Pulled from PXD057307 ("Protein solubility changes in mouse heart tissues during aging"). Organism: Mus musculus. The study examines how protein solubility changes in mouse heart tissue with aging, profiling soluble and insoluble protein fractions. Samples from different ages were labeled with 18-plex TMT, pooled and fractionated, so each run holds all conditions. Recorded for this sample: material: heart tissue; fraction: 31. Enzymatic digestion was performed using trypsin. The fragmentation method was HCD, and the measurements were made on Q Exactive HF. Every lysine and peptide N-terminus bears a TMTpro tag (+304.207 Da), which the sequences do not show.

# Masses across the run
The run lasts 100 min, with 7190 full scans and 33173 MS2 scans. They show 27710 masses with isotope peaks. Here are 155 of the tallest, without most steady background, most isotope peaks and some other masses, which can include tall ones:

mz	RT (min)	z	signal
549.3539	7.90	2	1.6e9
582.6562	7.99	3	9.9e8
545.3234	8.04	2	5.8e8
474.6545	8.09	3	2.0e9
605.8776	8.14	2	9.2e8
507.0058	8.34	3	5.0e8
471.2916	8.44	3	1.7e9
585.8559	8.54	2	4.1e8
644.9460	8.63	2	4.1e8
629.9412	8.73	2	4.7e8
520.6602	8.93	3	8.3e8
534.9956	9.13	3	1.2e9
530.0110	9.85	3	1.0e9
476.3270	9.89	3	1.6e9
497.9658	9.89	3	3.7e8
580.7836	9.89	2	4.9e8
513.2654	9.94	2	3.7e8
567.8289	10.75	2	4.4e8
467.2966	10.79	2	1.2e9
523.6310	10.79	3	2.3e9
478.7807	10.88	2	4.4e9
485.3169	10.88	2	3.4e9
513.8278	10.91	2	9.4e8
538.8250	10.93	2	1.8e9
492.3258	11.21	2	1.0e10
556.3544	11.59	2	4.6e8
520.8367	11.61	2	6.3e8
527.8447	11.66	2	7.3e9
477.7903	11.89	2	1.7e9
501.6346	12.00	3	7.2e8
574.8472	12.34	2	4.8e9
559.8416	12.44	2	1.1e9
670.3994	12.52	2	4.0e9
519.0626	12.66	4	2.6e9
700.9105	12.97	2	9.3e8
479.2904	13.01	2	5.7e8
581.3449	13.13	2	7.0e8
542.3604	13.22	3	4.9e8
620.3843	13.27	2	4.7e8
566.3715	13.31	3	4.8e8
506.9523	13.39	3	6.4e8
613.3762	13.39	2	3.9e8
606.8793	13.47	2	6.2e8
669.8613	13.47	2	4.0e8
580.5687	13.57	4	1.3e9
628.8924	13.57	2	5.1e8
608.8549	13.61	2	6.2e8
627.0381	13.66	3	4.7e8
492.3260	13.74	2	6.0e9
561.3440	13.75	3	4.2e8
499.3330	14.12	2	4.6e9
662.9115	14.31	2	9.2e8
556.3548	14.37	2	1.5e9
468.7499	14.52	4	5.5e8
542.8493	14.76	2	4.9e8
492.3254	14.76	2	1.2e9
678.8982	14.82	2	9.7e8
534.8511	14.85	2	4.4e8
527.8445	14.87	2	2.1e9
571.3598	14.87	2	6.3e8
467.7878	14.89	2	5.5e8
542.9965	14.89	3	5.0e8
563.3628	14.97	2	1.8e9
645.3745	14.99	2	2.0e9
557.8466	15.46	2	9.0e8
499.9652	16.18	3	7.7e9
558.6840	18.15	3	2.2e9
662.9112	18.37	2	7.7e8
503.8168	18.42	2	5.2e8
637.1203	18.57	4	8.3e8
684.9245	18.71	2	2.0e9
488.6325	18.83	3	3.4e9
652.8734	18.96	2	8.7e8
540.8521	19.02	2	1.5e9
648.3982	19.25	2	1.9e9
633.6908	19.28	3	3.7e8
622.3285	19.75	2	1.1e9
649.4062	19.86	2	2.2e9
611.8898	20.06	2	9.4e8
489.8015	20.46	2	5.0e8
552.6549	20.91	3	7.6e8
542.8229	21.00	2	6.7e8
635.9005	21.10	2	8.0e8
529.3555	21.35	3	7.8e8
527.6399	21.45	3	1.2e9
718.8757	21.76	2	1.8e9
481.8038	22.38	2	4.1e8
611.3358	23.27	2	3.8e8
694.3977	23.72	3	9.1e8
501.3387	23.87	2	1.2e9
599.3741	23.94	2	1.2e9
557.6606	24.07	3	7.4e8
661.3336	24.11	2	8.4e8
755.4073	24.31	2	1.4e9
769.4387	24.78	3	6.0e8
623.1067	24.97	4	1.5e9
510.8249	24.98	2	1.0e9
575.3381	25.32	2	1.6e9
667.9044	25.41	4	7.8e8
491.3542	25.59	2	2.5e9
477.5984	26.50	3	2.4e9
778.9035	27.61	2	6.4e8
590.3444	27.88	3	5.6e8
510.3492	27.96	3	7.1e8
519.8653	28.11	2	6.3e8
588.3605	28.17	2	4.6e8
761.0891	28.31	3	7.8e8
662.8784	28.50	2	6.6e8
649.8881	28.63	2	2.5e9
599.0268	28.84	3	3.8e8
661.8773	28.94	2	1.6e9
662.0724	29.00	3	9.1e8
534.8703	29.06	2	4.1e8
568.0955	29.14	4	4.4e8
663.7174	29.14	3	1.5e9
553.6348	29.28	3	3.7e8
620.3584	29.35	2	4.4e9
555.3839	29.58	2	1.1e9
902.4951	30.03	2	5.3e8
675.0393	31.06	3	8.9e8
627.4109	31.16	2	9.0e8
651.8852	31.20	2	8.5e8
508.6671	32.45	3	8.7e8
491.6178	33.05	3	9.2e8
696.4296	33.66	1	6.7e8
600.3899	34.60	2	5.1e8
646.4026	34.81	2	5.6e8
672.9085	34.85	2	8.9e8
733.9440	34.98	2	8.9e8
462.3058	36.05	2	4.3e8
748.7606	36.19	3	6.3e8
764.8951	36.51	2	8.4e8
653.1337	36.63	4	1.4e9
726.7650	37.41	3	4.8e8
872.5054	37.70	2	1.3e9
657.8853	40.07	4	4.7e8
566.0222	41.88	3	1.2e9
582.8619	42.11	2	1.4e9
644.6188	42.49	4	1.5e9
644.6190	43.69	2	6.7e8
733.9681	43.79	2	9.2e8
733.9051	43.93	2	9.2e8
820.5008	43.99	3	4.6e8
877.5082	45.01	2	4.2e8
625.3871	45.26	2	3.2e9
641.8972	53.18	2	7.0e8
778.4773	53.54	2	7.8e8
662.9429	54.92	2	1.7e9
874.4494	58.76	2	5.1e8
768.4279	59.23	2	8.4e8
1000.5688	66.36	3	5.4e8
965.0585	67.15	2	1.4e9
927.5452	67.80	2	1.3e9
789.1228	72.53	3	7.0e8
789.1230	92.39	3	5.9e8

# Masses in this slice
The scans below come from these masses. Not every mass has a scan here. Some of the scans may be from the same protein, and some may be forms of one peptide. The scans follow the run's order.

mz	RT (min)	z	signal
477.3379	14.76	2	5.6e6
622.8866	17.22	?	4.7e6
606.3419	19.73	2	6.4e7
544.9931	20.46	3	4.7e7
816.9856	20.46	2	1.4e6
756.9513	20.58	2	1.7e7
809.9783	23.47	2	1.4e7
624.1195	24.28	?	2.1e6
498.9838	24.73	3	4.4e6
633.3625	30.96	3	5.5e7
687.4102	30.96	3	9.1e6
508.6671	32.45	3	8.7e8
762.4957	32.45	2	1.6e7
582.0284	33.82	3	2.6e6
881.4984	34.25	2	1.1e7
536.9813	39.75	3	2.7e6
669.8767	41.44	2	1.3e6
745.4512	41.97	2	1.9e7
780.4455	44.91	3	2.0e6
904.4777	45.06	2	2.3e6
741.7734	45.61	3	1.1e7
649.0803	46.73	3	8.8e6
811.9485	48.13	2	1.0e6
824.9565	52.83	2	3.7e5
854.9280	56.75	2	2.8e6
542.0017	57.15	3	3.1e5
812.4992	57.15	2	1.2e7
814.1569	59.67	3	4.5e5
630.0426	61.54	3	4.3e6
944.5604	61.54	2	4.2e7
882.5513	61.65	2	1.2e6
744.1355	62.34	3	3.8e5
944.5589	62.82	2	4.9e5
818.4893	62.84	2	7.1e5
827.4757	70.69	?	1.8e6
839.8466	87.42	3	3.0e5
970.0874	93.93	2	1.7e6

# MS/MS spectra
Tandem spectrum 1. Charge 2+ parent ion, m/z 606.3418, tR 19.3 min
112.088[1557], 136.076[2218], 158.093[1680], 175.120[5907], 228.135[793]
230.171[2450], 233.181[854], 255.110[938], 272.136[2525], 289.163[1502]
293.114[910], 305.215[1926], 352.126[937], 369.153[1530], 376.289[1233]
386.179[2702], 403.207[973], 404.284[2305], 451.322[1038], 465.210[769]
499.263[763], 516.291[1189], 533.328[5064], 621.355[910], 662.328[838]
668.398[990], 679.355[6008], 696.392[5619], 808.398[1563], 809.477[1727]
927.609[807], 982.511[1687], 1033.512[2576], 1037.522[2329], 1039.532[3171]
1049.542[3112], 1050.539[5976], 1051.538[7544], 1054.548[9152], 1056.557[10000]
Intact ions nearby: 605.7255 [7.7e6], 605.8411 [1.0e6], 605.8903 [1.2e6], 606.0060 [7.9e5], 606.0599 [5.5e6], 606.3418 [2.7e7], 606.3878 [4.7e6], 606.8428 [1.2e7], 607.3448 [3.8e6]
Peptide matches:
#1 VEYLNNR [high]
Annotation: y1 +R 175.120; y2 +N 289.163; y3 +N 403.207; y4 +L 516.291; y5 +Y 679.355; y6 +E 808.398; b1 +V 404.284; b2 +E 533.328; b3 +Y 696.392; b4 +L 809.477; y1-NH3 158.093; y2-NH3 272.136; y3-NH3 386.179; y4-NH3 499.263; y5-NH3 662.328; a1 376.289; a3 668.398; int(LN) 228.135; int(EY) 293.114; Imm-R-NH3 112.088; Imm-Y 136.076; whole tag 305.215

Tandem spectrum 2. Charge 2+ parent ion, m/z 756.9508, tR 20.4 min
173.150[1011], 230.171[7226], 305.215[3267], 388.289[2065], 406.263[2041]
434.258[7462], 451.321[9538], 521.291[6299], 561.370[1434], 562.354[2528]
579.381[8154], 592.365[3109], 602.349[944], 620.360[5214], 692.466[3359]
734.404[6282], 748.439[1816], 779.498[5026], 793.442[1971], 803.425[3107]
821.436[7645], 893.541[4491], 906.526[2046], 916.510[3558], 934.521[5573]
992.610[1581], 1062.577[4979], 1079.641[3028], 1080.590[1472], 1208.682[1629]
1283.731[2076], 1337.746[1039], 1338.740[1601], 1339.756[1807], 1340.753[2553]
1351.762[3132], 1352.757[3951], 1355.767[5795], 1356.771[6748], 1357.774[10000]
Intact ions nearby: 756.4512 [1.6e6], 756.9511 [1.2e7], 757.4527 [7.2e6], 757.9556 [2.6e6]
Peptide matches:
#1 ESVNSIQK [high]
Annotation: y1 +K 451.321; y2 +Q 579.381; y3 +I 692.466; y4 +S 779.498; y5 +N 893.541; y6 +V 992.610; y7 +S 1079.641; b1 +E 434.258; b2 +S 521.291; b3 +V 620.360; b4 +N 734.404; b5 +S 821.436; b6 +I 934.521; b7 +Q 1062.577; y2-H2O 561.370; y2-NH3 562.354; b3-H2O 602.349; b5-H2O 803.425; b6-H2O 916.510; a1 406.263; a3 592.365; a5 793.442; a6 906.526; parent-NH3²⁺ 748.439; whole tag 305.215

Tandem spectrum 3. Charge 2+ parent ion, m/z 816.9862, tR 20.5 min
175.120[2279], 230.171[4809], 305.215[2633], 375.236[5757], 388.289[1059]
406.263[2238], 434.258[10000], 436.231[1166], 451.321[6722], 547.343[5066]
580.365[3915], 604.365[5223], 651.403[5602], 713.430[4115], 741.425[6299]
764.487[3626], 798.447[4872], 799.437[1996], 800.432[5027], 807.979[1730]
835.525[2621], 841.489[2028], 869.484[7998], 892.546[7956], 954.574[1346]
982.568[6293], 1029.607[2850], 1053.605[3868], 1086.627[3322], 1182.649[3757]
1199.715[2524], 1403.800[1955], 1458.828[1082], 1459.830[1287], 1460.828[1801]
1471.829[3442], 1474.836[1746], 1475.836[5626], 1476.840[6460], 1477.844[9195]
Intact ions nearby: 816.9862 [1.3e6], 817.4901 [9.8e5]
Peptide matches:
#1 ELGHGALAEK [high]
Annotation: y1 +K 451.321; y2 +E 580.365; y3 +A 651.403; y4 +L 764.487; y5 +A 835.525; y6 +G 892.546; y7 +H 1029.607; y8 +G 1086.627; y9 +L 1199.715; b1 +E 434.258; b2 +L 547.343; b3 +G 604.365; b4 +H 741.425; b5 +G 798.447; b6 +A 869.484; b7 +L 982.568; b8 +A 1053.605; b9 +E 1182.649; a1 406.263; a4 713.430; a6 841.489; a7 954.574; parent-H2O²⁺ 807.979; whole tag 305.215

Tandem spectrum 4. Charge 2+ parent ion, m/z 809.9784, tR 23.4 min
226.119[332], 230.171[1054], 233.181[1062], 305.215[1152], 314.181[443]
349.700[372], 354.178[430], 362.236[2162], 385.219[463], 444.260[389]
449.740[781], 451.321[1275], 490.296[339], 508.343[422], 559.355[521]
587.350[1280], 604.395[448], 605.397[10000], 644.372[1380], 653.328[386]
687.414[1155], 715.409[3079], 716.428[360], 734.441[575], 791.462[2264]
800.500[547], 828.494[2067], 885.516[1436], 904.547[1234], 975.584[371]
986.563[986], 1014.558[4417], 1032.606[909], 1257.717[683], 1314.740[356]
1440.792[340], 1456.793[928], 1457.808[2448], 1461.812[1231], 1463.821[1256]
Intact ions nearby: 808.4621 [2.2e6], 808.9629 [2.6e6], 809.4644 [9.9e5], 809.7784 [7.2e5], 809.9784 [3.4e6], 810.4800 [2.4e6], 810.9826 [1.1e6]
Peptide matches:
#1 GPQGALGEPGK [high]
Annotation: y1 +K 451.321; y2 +G 508.343; y3 +P 605.397; y4 +E 734.441; y5 +G 791.462; y6 +L 904.547; y7 +A 975.584; y8 +G 1032.606; y10 +PQ 1257.717; b1 +G 362.236; b3 +PQ 587.350; b4 +G 644.372; b5 +A 715.409; b6 +L 828.494; b7 +G 885.516; b8 +E 1014.558; y4-H2O 716.428; y6-NH3²⁺ 444.260; a3 559.355; a5 687.414; a6 800.500; a8 986.563; int(PQ) 226.119; int(PQGA) 354.178; whole tag 305.215

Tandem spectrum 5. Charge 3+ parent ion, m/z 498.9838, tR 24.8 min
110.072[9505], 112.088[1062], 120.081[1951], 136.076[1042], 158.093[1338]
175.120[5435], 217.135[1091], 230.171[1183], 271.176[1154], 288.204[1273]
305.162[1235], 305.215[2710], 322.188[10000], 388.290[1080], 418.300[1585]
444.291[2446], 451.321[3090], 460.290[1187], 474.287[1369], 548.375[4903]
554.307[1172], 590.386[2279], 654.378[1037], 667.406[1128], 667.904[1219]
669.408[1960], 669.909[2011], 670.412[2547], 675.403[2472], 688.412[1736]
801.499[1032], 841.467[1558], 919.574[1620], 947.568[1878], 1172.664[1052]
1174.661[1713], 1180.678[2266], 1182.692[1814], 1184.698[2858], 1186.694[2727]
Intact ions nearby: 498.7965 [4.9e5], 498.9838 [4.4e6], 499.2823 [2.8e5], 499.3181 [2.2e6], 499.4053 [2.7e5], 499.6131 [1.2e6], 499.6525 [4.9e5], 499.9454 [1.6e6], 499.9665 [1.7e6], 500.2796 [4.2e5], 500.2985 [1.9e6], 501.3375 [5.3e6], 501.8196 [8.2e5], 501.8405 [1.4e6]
Peptide matches:
#1 RPFLEPK [fairly high]
Annotation: y1 +K 451.321; y2 +P 548.375; b5 947.568; b5²⁺ 474.287; y5-H2O 919.574; y5-H2O²⁺ 460.290; b2-NH3²⁺ 271.176; b3-NH3 688.412; b4-NH3 801.499; Imm-R-NH3 112.088; Imm-F 120.081; whole tag 305.215

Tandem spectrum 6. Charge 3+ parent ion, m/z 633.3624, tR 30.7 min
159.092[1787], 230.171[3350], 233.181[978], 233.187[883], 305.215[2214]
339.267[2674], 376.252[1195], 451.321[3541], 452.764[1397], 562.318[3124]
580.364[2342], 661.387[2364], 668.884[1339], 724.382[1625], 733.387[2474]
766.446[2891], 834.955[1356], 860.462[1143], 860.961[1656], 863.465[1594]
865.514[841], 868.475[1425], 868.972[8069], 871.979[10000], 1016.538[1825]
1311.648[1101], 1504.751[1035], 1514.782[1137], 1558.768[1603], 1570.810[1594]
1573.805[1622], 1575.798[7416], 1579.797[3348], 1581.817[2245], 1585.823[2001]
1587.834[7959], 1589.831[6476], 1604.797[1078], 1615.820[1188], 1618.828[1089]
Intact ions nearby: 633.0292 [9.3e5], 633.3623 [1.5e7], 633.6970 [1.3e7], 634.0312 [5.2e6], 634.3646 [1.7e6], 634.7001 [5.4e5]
Peptide matches:
#1 AGEVSREVWEK [high]
Annotation: y1 +K 451.321; y2 +E 580.364; y3 +W 766.446; y4 +V 865.514; y8²⁺ 668.884; b1 +A 376.252; b3 +GE 562.318; b4 +V 661.387; b6²⁺ +SR 452.764; b10²⁺ 724.382; b7-NH3 1016.538; Imm-W 159.092; whole tag 305.215

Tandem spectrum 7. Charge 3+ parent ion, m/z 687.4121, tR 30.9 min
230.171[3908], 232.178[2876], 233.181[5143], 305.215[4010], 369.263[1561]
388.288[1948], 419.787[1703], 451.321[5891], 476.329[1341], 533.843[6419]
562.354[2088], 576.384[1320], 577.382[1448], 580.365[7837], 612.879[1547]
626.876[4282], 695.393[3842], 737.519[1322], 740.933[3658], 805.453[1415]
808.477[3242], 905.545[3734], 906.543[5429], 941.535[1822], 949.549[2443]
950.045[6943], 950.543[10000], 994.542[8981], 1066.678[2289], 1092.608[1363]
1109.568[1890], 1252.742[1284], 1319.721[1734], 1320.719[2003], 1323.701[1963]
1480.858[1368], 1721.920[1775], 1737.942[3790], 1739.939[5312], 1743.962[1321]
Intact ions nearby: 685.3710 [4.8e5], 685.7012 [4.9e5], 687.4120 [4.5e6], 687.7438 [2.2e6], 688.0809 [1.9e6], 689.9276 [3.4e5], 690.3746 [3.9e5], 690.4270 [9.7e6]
Peptide matches:
#1 KTLDGELDEK [high]
Annotation: y1 +K 451.321; y2 +E 580.365; y3 +D 695.393; y4 +L 808.477; y6 +GE 994.542; y7 +D 1109.568; y9 +TL 1323.701; b1 +K 737.519; b1²⁺ 369.263; b2²⁺ +T 419.787; b3²⁺ +L 476.329; b4 +D 1066.678; b4²⁺ 533.843; b5²⁺ +G 562.354; b6 +E 1252.742; b6²⁺ 626.876; b8 +LD 1480.858; b8²⁺ 740.933; b9²⁺ +E 805.453; whole tag 305.215

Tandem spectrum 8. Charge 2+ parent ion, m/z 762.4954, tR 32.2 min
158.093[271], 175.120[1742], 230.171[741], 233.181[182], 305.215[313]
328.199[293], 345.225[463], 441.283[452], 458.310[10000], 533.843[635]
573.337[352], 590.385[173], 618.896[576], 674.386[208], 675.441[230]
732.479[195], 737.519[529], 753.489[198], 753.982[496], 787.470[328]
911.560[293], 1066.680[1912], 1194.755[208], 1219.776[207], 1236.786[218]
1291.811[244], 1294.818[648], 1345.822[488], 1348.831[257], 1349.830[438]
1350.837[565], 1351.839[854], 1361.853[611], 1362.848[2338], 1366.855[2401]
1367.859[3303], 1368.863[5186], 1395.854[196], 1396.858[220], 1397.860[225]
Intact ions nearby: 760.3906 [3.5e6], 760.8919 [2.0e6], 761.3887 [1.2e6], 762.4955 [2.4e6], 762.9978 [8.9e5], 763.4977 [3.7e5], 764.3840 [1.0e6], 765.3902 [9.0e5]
Peptide matches:
#1 KLTDIGIR [high]
Annotation: y1 +R 175.120; y3 +GI 345.225; y4 +I 458.310; y5 +D 573.337; y6 +T 674.386; y7 +L 787.470; b1 +K 737.519; b4 +LTD 1066.680; b4²⁺ 533.843; b5²⁺ +I 590.385; b6 +G 1236.786; b6²⁺ 618.896; b7²⁺ +I 675.441; y1-NH3 158.093; y3-NH3 328.199; y4-NH3 441.283; parent-H2O²⁺ 753.489; parent-NH3²⁺ 753.982; whole tag 305.215

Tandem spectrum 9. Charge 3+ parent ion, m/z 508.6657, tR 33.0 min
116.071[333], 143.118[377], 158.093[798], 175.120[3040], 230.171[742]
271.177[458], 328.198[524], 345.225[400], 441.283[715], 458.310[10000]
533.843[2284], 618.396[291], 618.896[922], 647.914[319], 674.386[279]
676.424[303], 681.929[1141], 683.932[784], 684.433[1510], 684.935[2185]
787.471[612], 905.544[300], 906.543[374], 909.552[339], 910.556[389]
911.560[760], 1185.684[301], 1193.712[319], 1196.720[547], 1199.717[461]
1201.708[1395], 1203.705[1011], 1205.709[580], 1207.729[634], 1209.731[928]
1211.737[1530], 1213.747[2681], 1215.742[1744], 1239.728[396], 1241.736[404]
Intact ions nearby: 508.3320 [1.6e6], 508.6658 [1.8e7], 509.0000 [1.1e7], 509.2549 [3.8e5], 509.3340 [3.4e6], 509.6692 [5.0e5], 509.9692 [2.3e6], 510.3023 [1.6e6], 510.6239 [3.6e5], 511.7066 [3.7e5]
Same neutral mass as scan 8, in a different charge state. Shared peaks include scan 8's b4²⁺, b6²⁺, y1, y3, y4, y6 and y7.
Peptide matches:
#1 KLTDIGIR [high]
Annotation: y1 +R 175.120; y3 +GI 345.225; y4 +I 458.310; y6 +TD 674.386; y7 +L 787.471; b4²⁺ 533.843; b6²⁺ +IG 618.896; y1-NH3 158.093; y2-NH3 271.177; y3-NH3 328.198; y4-NH3 441.283

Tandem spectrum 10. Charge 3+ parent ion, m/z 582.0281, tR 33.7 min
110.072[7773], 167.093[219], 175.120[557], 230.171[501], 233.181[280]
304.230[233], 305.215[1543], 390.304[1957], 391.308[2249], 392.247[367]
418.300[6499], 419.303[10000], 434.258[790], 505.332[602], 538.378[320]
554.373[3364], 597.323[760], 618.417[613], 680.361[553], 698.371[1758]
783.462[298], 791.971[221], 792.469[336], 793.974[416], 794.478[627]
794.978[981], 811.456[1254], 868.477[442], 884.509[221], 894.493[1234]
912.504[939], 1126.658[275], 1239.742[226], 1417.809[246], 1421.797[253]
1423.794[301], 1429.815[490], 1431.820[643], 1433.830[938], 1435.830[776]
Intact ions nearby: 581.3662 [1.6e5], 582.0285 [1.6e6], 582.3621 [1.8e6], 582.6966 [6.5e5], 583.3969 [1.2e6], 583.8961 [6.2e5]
Peptide matches:
#1 SIILNEYKR [fairly high]
Annotation: y1 +R 175.120; y6 1126.658; y7 +I 1239.742; b1 +S 392.247; b2 +I 505.332; b3 +I 618.417; whole tag 305.215

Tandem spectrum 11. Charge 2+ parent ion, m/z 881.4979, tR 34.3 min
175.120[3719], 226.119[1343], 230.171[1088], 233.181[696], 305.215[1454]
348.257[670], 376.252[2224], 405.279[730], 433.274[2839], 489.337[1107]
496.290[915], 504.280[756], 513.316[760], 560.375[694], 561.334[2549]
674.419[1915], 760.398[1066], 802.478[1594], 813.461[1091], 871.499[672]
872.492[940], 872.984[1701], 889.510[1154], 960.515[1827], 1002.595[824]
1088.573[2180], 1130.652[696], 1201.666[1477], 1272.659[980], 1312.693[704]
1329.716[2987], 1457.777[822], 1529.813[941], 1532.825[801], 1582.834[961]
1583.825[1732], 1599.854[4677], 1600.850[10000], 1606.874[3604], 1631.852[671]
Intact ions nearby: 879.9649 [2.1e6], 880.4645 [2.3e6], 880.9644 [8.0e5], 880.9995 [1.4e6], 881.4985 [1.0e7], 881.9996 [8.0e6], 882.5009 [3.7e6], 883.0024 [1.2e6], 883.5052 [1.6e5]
Peptide matches:
#1 QQIQSIQQSIER [high]
Annotation: y1 +R 175.120; y4 +SIE 504.280; y6 +QQ 760.398; y8 +SI 960.515; y9 +Q 1088.573; y10 +I 1201.666; y11 +Q 1329.716; b1 +Q 433.274; b2 +Q 561.334; b3 +I 674.419; b4 +Q 802.478; b5 +S 889.510; b6 +I 1002.595; b7 +Q 1130.652; y11-NH3 1312.693; b5-H2O 871.499; a1 405.279; parent-H2O²⁺ 872.492; parent-NH3²⁺ 872.984; whole tag 305.215

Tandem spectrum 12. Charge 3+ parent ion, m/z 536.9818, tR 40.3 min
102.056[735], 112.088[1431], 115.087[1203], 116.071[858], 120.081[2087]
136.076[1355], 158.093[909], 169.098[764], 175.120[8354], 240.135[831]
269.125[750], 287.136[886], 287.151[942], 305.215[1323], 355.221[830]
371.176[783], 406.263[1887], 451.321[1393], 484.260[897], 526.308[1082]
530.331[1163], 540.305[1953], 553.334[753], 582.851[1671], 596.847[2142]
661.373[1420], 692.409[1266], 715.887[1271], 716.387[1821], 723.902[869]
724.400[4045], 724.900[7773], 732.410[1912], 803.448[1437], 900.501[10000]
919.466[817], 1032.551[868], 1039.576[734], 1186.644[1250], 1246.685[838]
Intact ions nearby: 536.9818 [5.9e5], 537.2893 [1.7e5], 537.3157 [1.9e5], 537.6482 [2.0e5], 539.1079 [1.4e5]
Peptide matches:
#1 TFRPAAMLIER [high]
Annotation: y1 +R 175.120; y4 +LIE 530.331; y5 +M 661.373; y6 +A 732.410; y7 +A 803.448; y8 +P 900.501; b1 +T 406.263; b2 +F 553.334; b3²⁺ +R 355.221; b7²⁺ 540.305; b8²⁺ +L 596.847; y1-NH3 158.093; y2-NH3 287.136; y9-NH3 1039.576; y10-NH3 1186.644; b3-NH3 692.409; int(PA) 169.098; int(PAA) 240.135; int(PAAM) 371.176; int(PAAML) 484.260; Imm-E 102.056; Imm-R-NH3 112.088; Imm-F 120.081; whole tag 305.215

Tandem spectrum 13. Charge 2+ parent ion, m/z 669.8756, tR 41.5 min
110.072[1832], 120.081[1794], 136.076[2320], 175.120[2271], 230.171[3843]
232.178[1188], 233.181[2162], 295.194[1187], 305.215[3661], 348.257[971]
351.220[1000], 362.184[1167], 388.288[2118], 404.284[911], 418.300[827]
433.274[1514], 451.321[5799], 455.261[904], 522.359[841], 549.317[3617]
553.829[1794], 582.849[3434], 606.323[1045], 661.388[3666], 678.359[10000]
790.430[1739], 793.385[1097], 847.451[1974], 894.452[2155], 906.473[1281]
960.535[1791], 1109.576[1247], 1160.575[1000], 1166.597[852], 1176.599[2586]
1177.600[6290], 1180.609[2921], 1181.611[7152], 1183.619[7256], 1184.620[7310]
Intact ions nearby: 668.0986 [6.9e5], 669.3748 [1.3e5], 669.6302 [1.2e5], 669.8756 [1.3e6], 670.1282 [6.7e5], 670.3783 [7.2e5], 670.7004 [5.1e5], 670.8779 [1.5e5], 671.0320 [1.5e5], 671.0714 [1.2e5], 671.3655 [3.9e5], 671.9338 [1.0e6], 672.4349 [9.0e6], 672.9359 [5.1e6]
Peptide matches:
#1 QLDEGLFGR [high]
Annotation: y1 +R 175.120; y5 549.317; y6 +E 678.359; y7 +D 793.385; y8 +L 906.473; b1 +Q 433.274; b3 +LD 661.388; b4 +E 790.430; b5 +G 847.451; b6 +L 960.535; y3-NH3 362.184; Imm-F 120.081; whole tag 305.215

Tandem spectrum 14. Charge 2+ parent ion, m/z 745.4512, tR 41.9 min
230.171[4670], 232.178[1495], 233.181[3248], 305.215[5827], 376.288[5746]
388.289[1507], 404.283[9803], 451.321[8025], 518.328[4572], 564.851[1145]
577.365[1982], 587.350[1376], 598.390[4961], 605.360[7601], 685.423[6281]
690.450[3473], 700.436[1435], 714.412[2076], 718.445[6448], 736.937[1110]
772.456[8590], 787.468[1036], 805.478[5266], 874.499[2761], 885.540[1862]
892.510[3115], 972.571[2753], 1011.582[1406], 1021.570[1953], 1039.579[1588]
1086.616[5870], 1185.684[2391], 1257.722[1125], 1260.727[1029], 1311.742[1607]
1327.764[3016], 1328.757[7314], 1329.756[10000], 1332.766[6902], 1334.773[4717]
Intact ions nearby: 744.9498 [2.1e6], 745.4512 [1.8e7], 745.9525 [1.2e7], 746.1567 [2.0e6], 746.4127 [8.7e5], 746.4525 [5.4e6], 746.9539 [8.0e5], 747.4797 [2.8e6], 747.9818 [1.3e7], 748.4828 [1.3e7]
Peptide matches:
#1 VNSLSSFK [high]
Annotation: y1 +K 451.321; y2 +F 598.390; y3 +S 685.423; y4 +S 772.456; y5 +L 885.540; y6 +S 972.571; y7 +N 1086.616; b1 +V 404.283; b2 +N 518.328; b3 +S 605.360; b4 +L 718.445; b5 +S 805.478; b6 +S 892.510; b7 +F 1039.579; b3-H2O 587.350; b4-H2O 700.436; b5-H2O 787.468; b6-H2O 874.499; b7-H2O 1021.570; a1 376.288; a3 577.365; a4 690.450; a7 1011.582; parent-NH3²⁺ 736.937; whole tag 305.215

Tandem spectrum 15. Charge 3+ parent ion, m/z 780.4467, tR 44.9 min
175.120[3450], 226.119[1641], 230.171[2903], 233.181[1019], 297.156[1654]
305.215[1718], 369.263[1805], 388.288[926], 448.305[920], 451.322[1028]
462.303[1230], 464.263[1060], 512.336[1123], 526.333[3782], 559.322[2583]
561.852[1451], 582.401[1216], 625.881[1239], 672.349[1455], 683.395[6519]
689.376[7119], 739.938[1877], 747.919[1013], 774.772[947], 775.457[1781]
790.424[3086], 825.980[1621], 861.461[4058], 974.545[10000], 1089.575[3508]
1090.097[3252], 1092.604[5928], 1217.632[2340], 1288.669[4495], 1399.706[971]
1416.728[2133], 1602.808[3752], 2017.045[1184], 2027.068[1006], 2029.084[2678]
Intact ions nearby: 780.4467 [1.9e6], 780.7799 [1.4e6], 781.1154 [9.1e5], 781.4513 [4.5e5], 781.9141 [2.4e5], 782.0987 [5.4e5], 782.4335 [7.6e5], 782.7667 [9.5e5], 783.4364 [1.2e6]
Peptide matches:
#1 KWQAQDLATPQAFAR [high]
Annotation: y1 +R 175.120; y4 +AFA 464.263; y6 +PQ 689.376; y7 +T 790.424; y8 +A 861.461; y9 +L 974.545; y10 +D 1089.575; y11 +Q 1217.632; y12 +A 1288.669; y13 +Q 1416.728; y14 +W 1602.808; b1²⁺ +K 369.263; b2²⁺ +W 462.303; b3²⁺ +Q 526.333; b4²⁺ +A 561.852; b5²⁺ +Q 625.881; b6²⁺ +D 683.395; b7²⁺ +L 739.938; b8²⁺ +A 775.457; b9²⁺ +T 825.980; y6-NH3 672.349; y13-NH3 1399.706; parent-NH3³⁺ 774.772; int(PQ) 226.119; int(PQA) 297.156; whole tag 305.215

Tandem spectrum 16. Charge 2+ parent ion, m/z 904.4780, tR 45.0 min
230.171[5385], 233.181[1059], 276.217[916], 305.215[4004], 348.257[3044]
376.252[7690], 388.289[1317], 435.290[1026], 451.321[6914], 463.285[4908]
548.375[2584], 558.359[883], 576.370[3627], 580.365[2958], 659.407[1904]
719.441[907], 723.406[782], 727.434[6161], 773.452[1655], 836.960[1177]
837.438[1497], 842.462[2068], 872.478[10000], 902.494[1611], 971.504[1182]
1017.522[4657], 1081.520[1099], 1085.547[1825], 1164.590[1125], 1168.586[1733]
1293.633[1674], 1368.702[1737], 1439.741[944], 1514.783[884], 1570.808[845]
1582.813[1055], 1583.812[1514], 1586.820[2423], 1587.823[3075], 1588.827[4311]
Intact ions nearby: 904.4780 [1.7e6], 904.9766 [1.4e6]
Peptide matches:
#1 ASLM[+15.9949]NEDFEK [high]
Annotation: y1 +K 451.321; y2 +E 580.365; y3 +F 727.434; y4 +D 842.462; y5 +E 971.504; y6 +N 1085.547; b1 +A 376.252; b2 +S 463.285; b3 +L 576.370; b4 +M[+15.9949] 723.406; b7 +NED 1081.520; y7-CH4SO 1168.586; y9-CH4SO 1368.702; b3-H2O 558.359; b4-CH4SO 659.407; b5-CH4SO 773.452; b6-CH4SO 902.494; b7-CH4SO 1017.522; b8-CH4SO 1164.590; b9-CH4SO 1293.633; a1 348.257; a2 435.290; a3 548.375; parent-CH4SO²⁺ 872.478; whole tag 305.215

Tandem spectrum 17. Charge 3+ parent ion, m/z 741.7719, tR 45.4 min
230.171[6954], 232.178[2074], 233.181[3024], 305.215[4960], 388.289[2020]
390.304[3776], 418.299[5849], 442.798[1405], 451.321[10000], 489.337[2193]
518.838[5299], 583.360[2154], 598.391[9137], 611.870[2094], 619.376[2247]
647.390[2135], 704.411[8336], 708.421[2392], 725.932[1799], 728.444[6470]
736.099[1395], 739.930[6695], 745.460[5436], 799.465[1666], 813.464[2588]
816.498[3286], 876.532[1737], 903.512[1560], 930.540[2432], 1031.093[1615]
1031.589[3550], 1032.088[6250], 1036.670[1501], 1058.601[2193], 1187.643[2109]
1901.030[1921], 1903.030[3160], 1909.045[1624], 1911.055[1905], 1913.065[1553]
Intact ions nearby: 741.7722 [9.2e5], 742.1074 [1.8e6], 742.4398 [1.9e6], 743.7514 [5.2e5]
Peptide matches:
#1 IAKDEGANAFFK [high]
Annotation: y1 +K 451.321; y2 +F 598.391; y3 +F 745.460; y4 +A 816.498; y5 +N 930.540; y7 +GA 1058.601; y8 +E 1187.643; y11²⁺ +AKD 903.512; b1 +I 418.299; b2 +A 489.337; b4 +KD 1036.670; b4²⁺ 518.838; b5²⁺ +E 583.360; b6²⁺ +G 611.870; b7²⁺ +A 647.390; b8²⁺ +N 704.411; b9²⁺ +A 739.930; b10²⁺ +F 813.464; y4-NH3 799.465; a1 390.304; parent-NH3³⁺ 736.099; int(AKD) 619.376; whole tag 305.215

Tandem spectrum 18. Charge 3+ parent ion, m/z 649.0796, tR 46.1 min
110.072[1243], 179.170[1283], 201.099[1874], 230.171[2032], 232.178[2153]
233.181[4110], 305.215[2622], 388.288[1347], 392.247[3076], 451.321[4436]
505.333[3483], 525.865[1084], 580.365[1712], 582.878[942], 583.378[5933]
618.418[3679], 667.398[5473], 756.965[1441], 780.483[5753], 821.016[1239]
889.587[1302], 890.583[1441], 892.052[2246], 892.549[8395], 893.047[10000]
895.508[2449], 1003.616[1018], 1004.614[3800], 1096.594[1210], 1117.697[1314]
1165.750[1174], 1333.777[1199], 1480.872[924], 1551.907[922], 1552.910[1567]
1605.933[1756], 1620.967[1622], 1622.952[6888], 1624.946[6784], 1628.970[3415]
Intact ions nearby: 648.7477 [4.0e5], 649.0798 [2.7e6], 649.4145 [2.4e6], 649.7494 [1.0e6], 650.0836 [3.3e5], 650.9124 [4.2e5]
Peptide matches:
#1 SLLKDISEK [high]
Annotation: y1 +K 451.321; y2 +E 580.365; y3 +S 667.398; y4 +I 780.483; y5 +D 895.508; b1 +S 392.247; b2 +L 505.333; b3 +L 618.418; b4²⁺ +K 525.865; b5 +D 1165.750; b5²⁺ 583.378; whole tag 305.215

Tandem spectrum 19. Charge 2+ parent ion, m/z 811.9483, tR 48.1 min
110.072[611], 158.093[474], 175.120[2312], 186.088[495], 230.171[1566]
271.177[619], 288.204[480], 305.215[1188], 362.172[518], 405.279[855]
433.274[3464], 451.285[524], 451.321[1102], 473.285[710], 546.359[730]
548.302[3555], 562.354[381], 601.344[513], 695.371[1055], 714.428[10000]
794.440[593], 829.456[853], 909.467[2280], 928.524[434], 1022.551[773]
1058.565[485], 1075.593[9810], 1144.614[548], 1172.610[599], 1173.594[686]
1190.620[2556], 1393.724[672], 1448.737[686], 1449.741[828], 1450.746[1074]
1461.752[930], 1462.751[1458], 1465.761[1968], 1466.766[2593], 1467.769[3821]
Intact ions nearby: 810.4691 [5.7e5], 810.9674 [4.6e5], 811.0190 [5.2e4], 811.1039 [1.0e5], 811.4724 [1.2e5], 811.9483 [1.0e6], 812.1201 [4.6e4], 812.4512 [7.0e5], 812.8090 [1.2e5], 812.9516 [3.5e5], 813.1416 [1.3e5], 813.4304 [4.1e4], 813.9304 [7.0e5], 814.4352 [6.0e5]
Peptide matches:
#1 QDFVDLQGQLR [high]
Annotation: y1 +R 175.120; y2 +L 288.204; y4 +GQ 473.285; y5 +Q 601.344; y6 +L 714.428; y7 +D 829.456; y8 +V 928.524; y9 +F 1075.593; y10 +D 1190.620; b1 +Q 433.274; b2 +D 548.302; b3 +F 695.371; b4 +V 794.440; b5 +D 909.467; b6 +L 1022.551; y1-NH3 158.093; y2-NH3 271.177; y9-NH3 1058.565; y10-H2O 1172.610; y10-NH3 1173.594; a1 405.279; int(QG) 186.088; int(DFV) 362.172; whole tag 305.215

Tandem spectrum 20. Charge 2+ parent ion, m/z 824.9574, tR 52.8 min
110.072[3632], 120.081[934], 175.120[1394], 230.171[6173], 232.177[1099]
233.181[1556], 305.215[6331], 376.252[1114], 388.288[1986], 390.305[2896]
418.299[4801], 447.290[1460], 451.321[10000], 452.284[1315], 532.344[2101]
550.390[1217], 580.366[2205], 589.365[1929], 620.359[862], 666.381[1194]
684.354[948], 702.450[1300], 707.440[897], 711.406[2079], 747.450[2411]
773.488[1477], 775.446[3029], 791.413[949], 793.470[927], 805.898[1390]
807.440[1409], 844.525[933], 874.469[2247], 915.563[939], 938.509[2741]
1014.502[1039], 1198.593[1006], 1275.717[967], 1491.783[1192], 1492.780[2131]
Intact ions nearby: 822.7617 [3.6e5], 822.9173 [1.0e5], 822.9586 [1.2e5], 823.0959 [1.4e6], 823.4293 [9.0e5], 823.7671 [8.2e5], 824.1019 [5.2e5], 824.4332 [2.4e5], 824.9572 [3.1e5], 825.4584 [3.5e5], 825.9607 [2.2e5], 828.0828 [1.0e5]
Peptide matches:
#1 LNGWYMEK [high]
Annotation: y1 +K 451.321; y2 +E 580.366; y3 +M 711.406; y4 +Y 874.469; b1 +L 418.299; b2 +N 532.344; b3 +G 589.365; b4 +W 775.446; b5 +Y 938.509; b7 +ME 1198.593; a1 390.305; a4 747.450; whole tag 305.215

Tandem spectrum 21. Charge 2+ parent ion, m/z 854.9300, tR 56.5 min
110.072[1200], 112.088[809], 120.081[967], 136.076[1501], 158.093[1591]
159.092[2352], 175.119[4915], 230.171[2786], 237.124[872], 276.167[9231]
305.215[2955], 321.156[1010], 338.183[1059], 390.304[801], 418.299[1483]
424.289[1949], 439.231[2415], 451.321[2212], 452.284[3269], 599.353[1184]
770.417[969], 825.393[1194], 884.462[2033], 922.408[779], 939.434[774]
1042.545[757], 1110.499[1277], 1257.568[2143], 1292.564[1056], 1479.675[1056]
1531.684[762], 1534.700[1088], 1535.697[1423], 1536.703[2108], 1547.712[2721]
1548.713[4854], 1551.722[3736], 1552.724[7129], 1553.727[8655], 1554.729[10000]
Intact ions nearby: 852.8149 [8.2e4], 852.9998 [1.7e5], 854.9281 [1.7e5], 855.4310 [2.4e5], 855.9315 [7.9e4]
Peptide matches:
#1 FFGNNWAETYR [high]
Annotation: y1 +R 175.119; y2 +Y 338.183; y3 +T 439.231; y6 +WAE 825.393; y7 +N 939.434; y9 +GN 1110.499; y10 +F 1257.568; b1 +F 452.284; b2 +F 599.353; b4 +GN 770.417; b5 +N 884.462; y1-NH3 158.093; y2-NH3 321.156; y7-NH3 922.408; a1 424.289; Imm-R-NH3 112.088; Imm-F 120.081; Imm-Y 136.076; Imm-W 159.092; whole tag 305.215

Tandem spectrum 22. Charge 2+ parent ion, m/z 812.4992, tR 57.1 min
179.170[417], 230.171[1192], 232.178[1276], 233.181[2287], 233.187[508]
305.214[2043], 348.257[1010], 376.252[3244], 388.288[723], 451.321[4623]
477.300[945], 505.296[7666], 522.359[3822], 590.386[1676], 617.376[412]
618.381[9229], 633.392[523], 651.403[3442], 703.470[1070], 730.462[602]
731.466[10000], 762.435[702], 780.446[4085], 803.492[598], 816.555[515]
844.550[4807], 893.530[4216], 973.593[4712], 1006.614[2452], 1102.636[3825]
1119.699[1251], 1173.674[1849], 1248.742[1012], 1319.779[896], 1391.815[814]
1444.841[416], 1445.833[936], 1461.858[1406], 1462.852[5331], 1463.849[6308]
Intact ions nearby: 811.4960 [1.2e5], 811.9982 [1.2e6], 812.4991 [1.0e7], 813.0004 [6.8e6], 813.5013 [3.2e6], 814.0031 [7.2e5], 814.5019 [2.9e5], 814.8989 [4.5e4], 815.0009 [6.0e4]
Peptide matches:
#1 AELLLEEAK [high]
Annotation: y1 +K 451.321; y2 +A 522.359; y3 +E 651.403; y4 +E 780.446; y5 +L 893.530; y6 +L 1006.614; y7 +L 1119.699; y8 +E 1248.742; b1 +A 376.252; b2 +E 505.296; b3 +L 618.381; b4 +L 731.466; b5 +L 844.550; b6 +E 973.593; b7 +E 1102.636; b8 +A 1173.674; y3-H2O 633.392; y4-H2O 762.435; a1 348.257; a2 477.300; a3 590.386; a4 703.470; a5 816.555; parent-H2O²⁺ 803.492; whole tag 305.214

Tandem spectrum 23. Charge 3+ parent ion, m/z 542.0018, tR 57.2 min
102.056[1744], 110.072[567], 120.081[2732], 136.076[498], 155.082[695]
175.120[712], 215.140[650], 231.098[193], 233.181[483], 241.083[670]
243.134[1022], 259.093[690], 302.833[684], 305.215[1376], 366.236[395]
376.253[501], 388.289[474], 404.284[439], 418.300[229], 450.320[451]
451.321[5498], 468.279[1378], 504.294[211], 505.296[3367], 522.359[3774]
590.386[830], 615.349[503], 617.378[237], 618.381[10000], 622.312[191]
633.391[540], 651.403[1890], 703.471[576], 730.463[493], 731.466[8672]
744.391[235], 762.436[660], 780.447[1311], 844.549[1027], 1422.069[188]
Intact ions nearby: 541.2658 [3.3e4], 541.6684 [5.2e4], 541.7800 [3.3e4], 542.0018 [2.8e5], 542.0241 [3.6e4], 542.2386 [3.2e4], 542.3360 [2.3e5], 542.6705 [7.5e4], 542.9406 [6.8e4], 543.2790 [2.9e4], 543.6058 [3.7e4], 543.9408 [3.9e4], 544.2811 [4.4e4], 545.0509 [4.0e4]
The same neutral mass as scan 22, at another charge and at about the same time. Shared peaks include scan 22's b2, b3, b4, b5, y1, y2, y3 and y4.
Peptide matches:
#1 AELLLEEAK [high]
Annotation: y1 +K 451.321; y2 +A 522.359; y3 +E 651.403; y4 +E 780.447; b1 +A 376.253; b2 +E 505.296; b3 +L 618.381; b4 +L 731.466; b5 +L 844.549; y3-H2O 633.391; y4-H2O 762.436; a3 590.386; a4 703.471; int(EL-CO) 215.140; int(EE-CO) 231.098; int(EE-H2O) 241.083; int(EL) 243.134; int(EE) 259.093; Imm-E 102.056; whole tag 305.215

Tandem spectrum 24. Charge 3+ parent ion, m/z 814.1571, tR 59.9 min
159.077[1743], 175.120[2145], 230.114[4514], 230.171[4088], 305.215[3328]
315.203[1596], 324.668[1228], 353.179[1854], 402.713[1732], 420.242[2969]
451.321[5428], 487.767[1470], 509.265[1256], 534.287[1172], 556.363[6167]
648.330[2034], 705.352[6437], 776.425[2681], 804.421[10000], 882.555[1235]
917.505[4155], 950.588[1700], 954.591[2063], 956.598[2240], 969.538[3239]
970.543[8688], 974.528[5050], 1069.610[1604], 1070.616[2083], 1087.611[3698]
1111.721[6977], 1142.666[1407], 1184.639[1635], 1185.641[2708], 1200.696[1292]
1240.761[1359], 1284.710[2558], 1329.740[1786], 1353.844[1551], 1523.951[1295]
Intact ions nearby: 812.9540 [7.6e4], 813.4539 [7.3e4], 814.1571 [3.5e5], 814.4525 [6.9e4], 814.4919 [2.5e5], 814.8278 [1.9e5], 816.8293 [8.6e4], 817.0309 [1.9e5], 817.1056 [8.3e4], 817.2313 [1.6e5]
Peptide matches:
#1 DNNGVIGLLEPMKK [high]
Annotation: y1 +K 451.321; y4 +PMK 1111.721; y4²⁺ 556.363; y5 +E 1240.761; y6 +L 1353.844; y8 +GL 1523.951; b1 +D 420.242; b2 +N 534.287; b3 +N 648.330; b4 +G 705.352; b5 +V 804.421; b6 +I 917.505; b7 +G 974.528; b8 +L 1087.611; b9 +L 1200.696; b10 +E 1329.740; b8-H2O 1069.610; a5 776.425; whole tag 305.215; b8-H2O iso1 1070.616

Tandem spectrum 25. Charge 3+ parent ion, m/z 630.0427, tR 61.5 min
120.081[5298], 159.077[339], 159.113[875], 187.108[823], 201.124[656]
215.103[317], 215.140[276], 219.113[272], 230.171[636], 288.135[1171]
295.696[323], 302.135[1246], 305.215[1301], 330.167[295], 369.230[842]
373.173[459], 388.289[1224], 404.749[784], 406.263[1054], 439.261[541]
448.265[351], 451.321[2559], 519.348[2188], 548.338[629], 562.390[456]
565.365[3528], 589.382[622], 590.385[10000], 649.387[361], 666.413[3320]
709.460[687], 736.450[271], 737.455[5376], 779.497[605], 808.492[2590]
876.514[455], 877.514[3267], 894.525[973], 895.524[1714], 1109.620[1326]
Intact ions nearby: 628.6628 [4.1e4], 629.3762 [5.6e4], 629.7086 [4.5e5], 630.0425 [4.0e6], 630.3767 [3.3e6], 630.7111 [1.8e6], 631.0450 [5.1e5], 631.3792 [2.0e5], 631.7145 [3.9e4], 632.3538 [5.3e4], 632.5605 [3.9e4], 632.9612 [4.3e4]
Peptide matches:
#1 TLAFASVDLTNK [high]
Annotation: y1 +K 451.321; y2 +N 565.365; y3 +T 666.413; y4 +L 779.497; y5 +D 894.525; b1 +T 406.263; b2 +L 519.348; b3 +A 590.385; b4 +F 737.455; b5 +A 808.492; b6 +S 895.524; b8 +VD 1109.620; y2-NH3 548.338; y3-NH3 649.387; y5-H2O 876.514; b6-H2O 877.514; a3 562.390; a4 709.460; int(AS) 159.077; int(SV-CO) 159.113; int(SV) 187.108; int(VD) 215.103; int(LT) 215.140; int(AF) 219.113; int(SVD) 302.135; int(DLT) 330.167; int(ASVD) 373.173; Imm-F 120.081; whole tag 305.215

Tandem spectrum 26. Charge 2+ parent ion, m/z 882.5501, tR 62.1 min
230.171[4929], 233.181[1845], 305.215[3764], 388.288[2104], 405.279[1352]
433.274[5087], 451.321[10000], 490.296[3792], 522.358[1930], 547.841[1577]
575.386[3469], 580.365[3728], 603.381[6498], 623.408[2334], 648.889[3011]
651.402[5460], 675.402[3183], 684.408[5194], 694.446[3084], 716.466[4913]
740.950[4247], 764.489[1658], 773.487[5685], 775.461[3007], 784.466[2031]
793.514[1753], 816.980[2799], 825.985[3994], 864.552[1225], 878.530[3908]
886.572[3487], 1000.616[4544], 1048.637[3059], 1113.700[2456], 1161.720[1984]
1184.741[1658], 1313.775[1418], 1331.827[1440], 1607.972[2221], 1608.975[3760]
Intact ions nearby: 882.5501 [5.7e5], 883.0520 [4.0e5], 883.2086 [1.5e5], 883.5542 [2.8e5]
Peptide matches:
#1 QGLLGINIAEK [high]
Annotation: y1 +K 451.321; y2 +E 580.365; y3 +A 651.402; y4 +I 764.489; y5 +N 878.530; y7 +GI 1048.637; y8 +L 1161.720; y10 +GL 1331.827; b1 +Q 433.274; b2 +G 490.296; b3 +L 603.381; b4 +L 716.466; b5 +G 773.487; b6 +I 886.572; b7 +N 1000.616; b8 +I 1113.700; b9 +A 1184.741; b10 +E 1313.775; a1 405.279; a3 575.386; whole tag 305.215

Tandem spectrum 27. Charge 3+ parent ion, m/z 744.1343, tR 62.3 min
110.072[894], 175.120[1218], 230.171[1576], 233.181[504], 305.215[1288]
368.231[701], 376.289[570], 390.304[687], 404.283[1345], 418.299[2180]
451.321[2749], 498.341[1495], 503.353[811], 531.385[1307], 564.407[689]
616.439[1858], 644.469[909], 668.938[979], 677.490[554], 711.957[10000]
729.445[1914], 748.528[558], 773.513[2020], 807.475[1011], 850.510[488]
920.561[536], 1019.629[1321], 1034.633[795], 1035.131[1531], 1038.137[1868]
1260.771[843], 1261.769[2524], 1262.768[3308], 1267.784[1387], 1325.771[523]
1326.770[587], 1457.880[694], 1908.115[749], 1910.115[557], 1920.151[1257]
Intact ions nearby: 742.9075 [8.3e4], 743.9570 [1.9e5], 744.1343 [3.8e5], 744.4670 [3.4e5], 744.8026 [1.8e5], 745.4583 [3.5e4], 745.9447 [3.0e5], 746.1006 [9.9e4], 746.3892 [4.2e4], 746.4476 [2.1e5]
Peptide matches:
#1 LILEPNNRDIALLK [high]
Annotation: y1 +K 451.321; y2 +L 564.407; y3 +L 677.490; y4 +A 748.528; y10 1457.880; y10²⁺ 729.445; y12²⁺ +LE 850.510; b1 +L 418.299; b2 +I 531.385; b3 +L 644.469; b4 +E 773.513; a1 390.304; whole tag 305.215

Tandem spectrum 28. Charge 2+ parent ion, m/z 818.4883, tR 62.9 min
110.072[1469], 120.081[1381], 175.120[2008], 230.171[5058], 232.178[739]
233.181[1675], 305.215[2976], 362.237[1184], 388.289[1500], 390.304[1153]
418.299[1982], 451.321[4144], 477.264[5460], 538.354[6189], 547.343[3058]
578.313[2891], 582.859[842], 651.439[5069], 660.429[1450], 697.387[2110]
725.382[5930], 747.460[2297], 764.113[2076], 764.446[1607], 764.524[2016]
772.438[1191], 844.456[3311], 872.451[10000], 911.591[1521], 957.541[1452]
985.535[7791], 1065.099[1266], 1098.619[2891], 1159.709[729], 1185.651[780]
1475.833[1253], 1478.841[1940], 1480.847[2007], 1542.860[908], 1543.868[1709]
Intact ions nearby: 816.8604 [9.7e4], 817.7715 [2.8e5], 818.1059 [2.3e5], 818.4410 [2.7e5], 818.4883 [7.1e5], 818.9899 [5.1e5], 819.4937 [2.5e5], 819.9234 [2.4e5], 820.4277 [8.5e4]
Peptide matches:
#1 GDTFFIISK [high]
Annotation: y1 +K 451.321; y2 +S 538.354; y3 +I 651.439; y4 +I 764.524; y5 +F 911.591; y7 +TF 1159.709; b1 +G 362.237; b2 +D 477.264; b3 +T 578.313; b4 +F 725.382; b5 +F 872.451; b6 +I 985.535; b7 +I 1098.619; b8 +S 1185.651; a4 697.387; a5 844.456; a6 957.541; Imm-F 120.081; whole tag 305.215

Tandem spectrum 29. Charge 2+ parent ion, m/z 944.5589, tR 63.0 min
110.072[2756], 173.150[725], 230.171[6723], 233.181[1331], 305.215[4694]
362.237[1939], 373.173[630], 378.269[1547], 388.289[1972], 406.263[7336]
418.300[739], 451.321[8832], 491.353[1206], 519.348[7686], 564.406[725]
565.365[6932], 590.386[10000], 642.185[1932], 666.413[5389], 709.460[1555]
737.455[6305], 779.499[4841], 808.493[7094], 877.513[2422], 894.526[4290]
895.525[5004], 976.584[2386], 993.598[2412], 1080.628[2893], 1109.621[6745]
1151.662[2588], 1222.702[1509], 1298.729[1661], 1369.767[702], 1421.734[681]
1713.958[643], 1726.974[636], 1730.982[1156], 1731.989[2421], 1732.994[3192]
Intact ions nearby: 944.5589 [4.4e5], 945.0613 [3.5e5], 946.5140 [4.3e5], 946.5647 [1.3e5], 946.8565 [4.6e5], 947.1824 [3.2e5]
Same neutral mass as scan 25, in a different charge state. Recurring here: scan 25's b5, b6, b8, y1, y2, y3, y4 and y5.
Peptide matches:
#1 TLAFASVDLTNK [high]
Annotation: y1 +K 451.321; y2 +N 565.365; y3 +T 666.413; y4 +L 779.499; y5 +D 894.526; y6 +V 993.598; y7 +S 1080.628; y8 +A 1151.662; y9 +F 1298.729; y10 +A 1369.767; b1 +T 406.263; b2 +L 519.348; b3 +A 590.386; b4 +F 737.455; b5 +A 808.493; b6 +S 895.525; b8 +VD 1109.621; b9 +L 1222.702; b6-H2O 877.513; b7-H2O 976.584; a1 378.269; a2 491.353; a4 709.460; int(ASVD) 373.173; whole tag 305.215

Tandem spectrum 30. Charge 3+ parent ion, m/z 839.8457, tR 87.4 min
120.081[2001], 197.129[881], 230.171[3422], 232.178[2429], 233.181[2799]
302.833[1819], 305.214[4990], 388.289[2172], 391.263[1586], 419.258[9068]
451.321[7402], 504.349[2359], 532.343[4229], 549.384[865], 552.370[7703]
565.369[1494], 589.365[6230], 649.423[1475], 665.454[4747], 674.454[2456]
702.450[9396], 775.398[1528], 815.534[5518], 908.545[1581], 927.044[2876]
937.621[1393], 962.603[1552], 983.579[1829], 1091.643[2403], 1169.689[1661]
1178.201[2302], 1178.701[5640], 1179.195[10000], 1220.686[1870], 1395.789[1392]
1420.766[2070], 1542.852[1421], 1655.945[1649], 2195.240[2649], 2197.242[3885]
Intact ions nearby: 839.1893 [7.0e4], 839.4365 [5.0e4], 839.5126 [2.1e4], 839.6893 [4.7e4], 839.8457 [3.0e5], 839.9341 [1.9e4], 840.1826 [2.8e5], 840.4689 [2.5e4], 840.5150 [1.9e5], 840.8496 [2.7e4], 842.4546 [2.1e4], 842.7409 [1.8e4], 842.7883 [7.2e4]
Peptide matches:
#1 NIGILFEEAEKLTK [high]
Annotation: y1 +K 451.321; y2 +T 552.370; y3 +L 665.454; y4²⁺ +K 549.384; y6²⁺ +AE 649.423; y10²⁺ 908.545; b1 +N 419.258; b2 +I 532.343; b3 +G 589.365; b4 +I 702.450; b5 +L 815.534; b6 +F 962.603; b7 +E 1091.643; b8 +E 1220.686; b10 +AE 1420.766; b11²⁺ +K 927.044; b12²⁺ +L 983.579; a1 391.263; a2 504.349; a4 674.454; Imm-F 120.081; whole tag 305.214

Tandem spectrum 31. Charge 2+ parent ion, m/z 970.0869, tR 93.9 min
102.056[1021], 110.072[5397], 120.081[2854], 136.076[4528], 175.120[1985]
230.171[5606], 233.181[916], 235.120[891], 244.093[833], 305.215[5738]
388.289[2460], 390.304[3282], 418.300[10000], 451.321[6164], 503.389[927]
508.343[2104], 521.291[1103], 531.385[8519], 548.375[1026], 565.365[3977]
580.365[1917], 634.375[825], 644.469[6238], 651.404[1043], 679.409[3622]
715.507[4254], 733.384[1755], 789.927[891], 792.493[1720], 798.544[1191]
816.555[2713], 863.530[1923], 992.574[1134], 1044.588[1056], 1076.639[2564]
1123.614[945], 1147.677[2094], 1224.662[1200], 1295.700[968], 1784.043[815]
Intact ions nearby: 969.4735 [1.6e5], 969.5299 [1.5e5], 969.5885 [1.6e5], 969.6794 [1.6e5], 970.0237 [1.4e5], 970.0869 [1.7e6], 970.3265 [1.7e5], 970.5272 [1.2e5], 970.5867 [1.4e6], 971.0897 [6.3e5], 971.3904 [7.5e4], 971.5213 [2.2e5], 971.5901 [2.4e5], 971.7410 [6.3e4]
Peptide matches:
#1 LLLATMEALNGGK [high]
Annotation: y1 +K 451.321; y2 +G 508.343; y3 +G 565.365; y4 +N 679.409; y5 +L 792.493; y6 +A 863.530; y7 +E 992.574; y8 +M 1123.614; y9 +T 1224.662; y10 +A 1295.700; b1 +L 418.300; b2 +L 531.385; b3 +L 644.469; b4 +A 715.507; b5 +T 816.555; b7 +ME 1076.639; b8 +A 1147.677; b5-H2O 798.544; a1 390.304; a2 503.389; Imm-E 102.056; whole tag 305.215

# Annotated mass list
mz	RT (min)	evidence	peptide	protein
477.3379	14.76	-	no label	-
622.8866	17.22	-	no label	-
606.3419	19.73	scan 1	VEYLNNR	Plg
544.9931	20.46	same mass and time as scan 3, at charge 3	ELGHGALAEK	Pnpt1
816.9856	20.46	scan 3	ELGHGALAEK	Pnpt1
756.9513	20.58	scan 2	ESVNSIQK	Crat
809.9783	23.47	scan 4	GPQGALGEPGK	Col6a2
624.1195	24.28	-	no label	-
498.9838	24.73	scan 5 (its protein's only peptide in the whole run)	RPFLEPK	Gtf2i (rests on one peptide)
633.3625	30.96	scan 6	AGEVSREVWEK	Acadl
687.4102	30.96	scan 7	KTLDGELDEK	Lamb1
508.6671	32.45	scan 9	KLTDIGIR	a variant or close relative of Acadl
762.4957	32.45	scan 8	KLTDIGIR	a variant or close relative of Acadl
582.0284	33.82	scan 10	SIILNEYKR	Pnpt1
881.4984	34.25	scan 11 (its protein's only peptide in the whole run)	QQIQSIQQSIER	Snu13 (rests on one peptide)
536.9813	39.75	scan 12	TFRPAAMLIER	Lamb1
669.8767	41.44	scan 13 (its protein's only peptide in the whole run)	QLDEGLFGR	Vasn (rests on one peptide)
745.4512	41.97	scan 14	VNSLSSFK	Col6a2
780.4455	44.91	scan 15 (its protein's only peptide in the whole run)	KWQAQDLATPQAFAR	Sirt5 (rests on one peptide)
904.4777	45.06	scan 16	ASLM[+15.9949]NEDFEK	Pacsin2
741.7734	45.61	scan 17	IAKDEGANAFFK	Slc25a4
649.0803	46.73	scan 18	SLLKDISEK	Lamb1
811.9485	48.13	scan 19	QDFVDLQGQLR	Crat
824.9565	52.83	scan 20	LNGWYMEK	Ecpas
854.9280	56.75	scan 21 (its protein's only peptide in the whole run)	FFGNNWAETYR	Akr7a2 (rests on one peptide)
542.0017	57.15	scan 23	AELLLEEAK	Lamb1
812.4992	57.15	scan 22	AELLLEEAK	Lamb1
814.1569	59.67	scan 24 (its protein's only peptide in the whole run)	DNNGVIGLLEPMKK	Rcc1 (rests on one peptide)
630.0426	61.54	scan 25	TLAFASVDLTNK	Acot13
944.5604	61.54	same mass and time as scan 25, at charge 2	TLAFASVDLTNK	Acot13
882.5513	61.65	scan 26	QGLLGINIAEK	Acadl
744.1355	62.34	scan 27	LILEPNNRDIALLK	Plg
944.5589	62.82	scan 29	TLAFASVDLTNK	Acot13
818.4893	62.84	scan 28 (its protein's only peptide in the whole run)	GDTFFIISK	Prkg1 (rests on one peptide)
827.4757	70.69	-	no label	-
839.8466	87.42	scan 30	NIGILFEEAEKLTK	Lamb1
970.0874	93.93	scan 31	LLLATMEALNGGK	Aldh1a1

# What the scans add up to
- Scans 1 and 27: 2 peptides of Plasminogen (Plg, P20918). These scans cover residues 659-672 and 734-740 of its 812 residues.
- Scans 2 and 19: 2 peptides of Carnitine O-acetyltransferase (Crat, P47934). These scans cover residues 127-137 and 274-281 of its 626 residues.
- Scans 3 and 10: 2 peptides of Polyribonucleotide nucleotidyltransferase 1, mitochondrial (Pnpt1, Q8K1R3). These scans cover residues 350-358 and 447-456 of its 783 residues.
- Scans 4 and 14: 2 peptides of Collagen alpha-2(VI) chain (Col6a2, Q02788). These scans cover residues 490-500 and 696-703 of its 1034 residues.
- Scans 6, 8, 9 and 26: 3 peptides of Long-chain specific acyl-CoA dehydrogenase, mitochondrial (Acadl, P51174) or of its close relatives.
- Scans 7, 12, 18, 22, 23 and 30: 5 peptides of Laminin subunit beta-1 (Lamb1, P02469). These scans cover residues 142-152, 1245-1258, 1571-1579, 1688-1697 and 1770-1778 of its 1786 residues.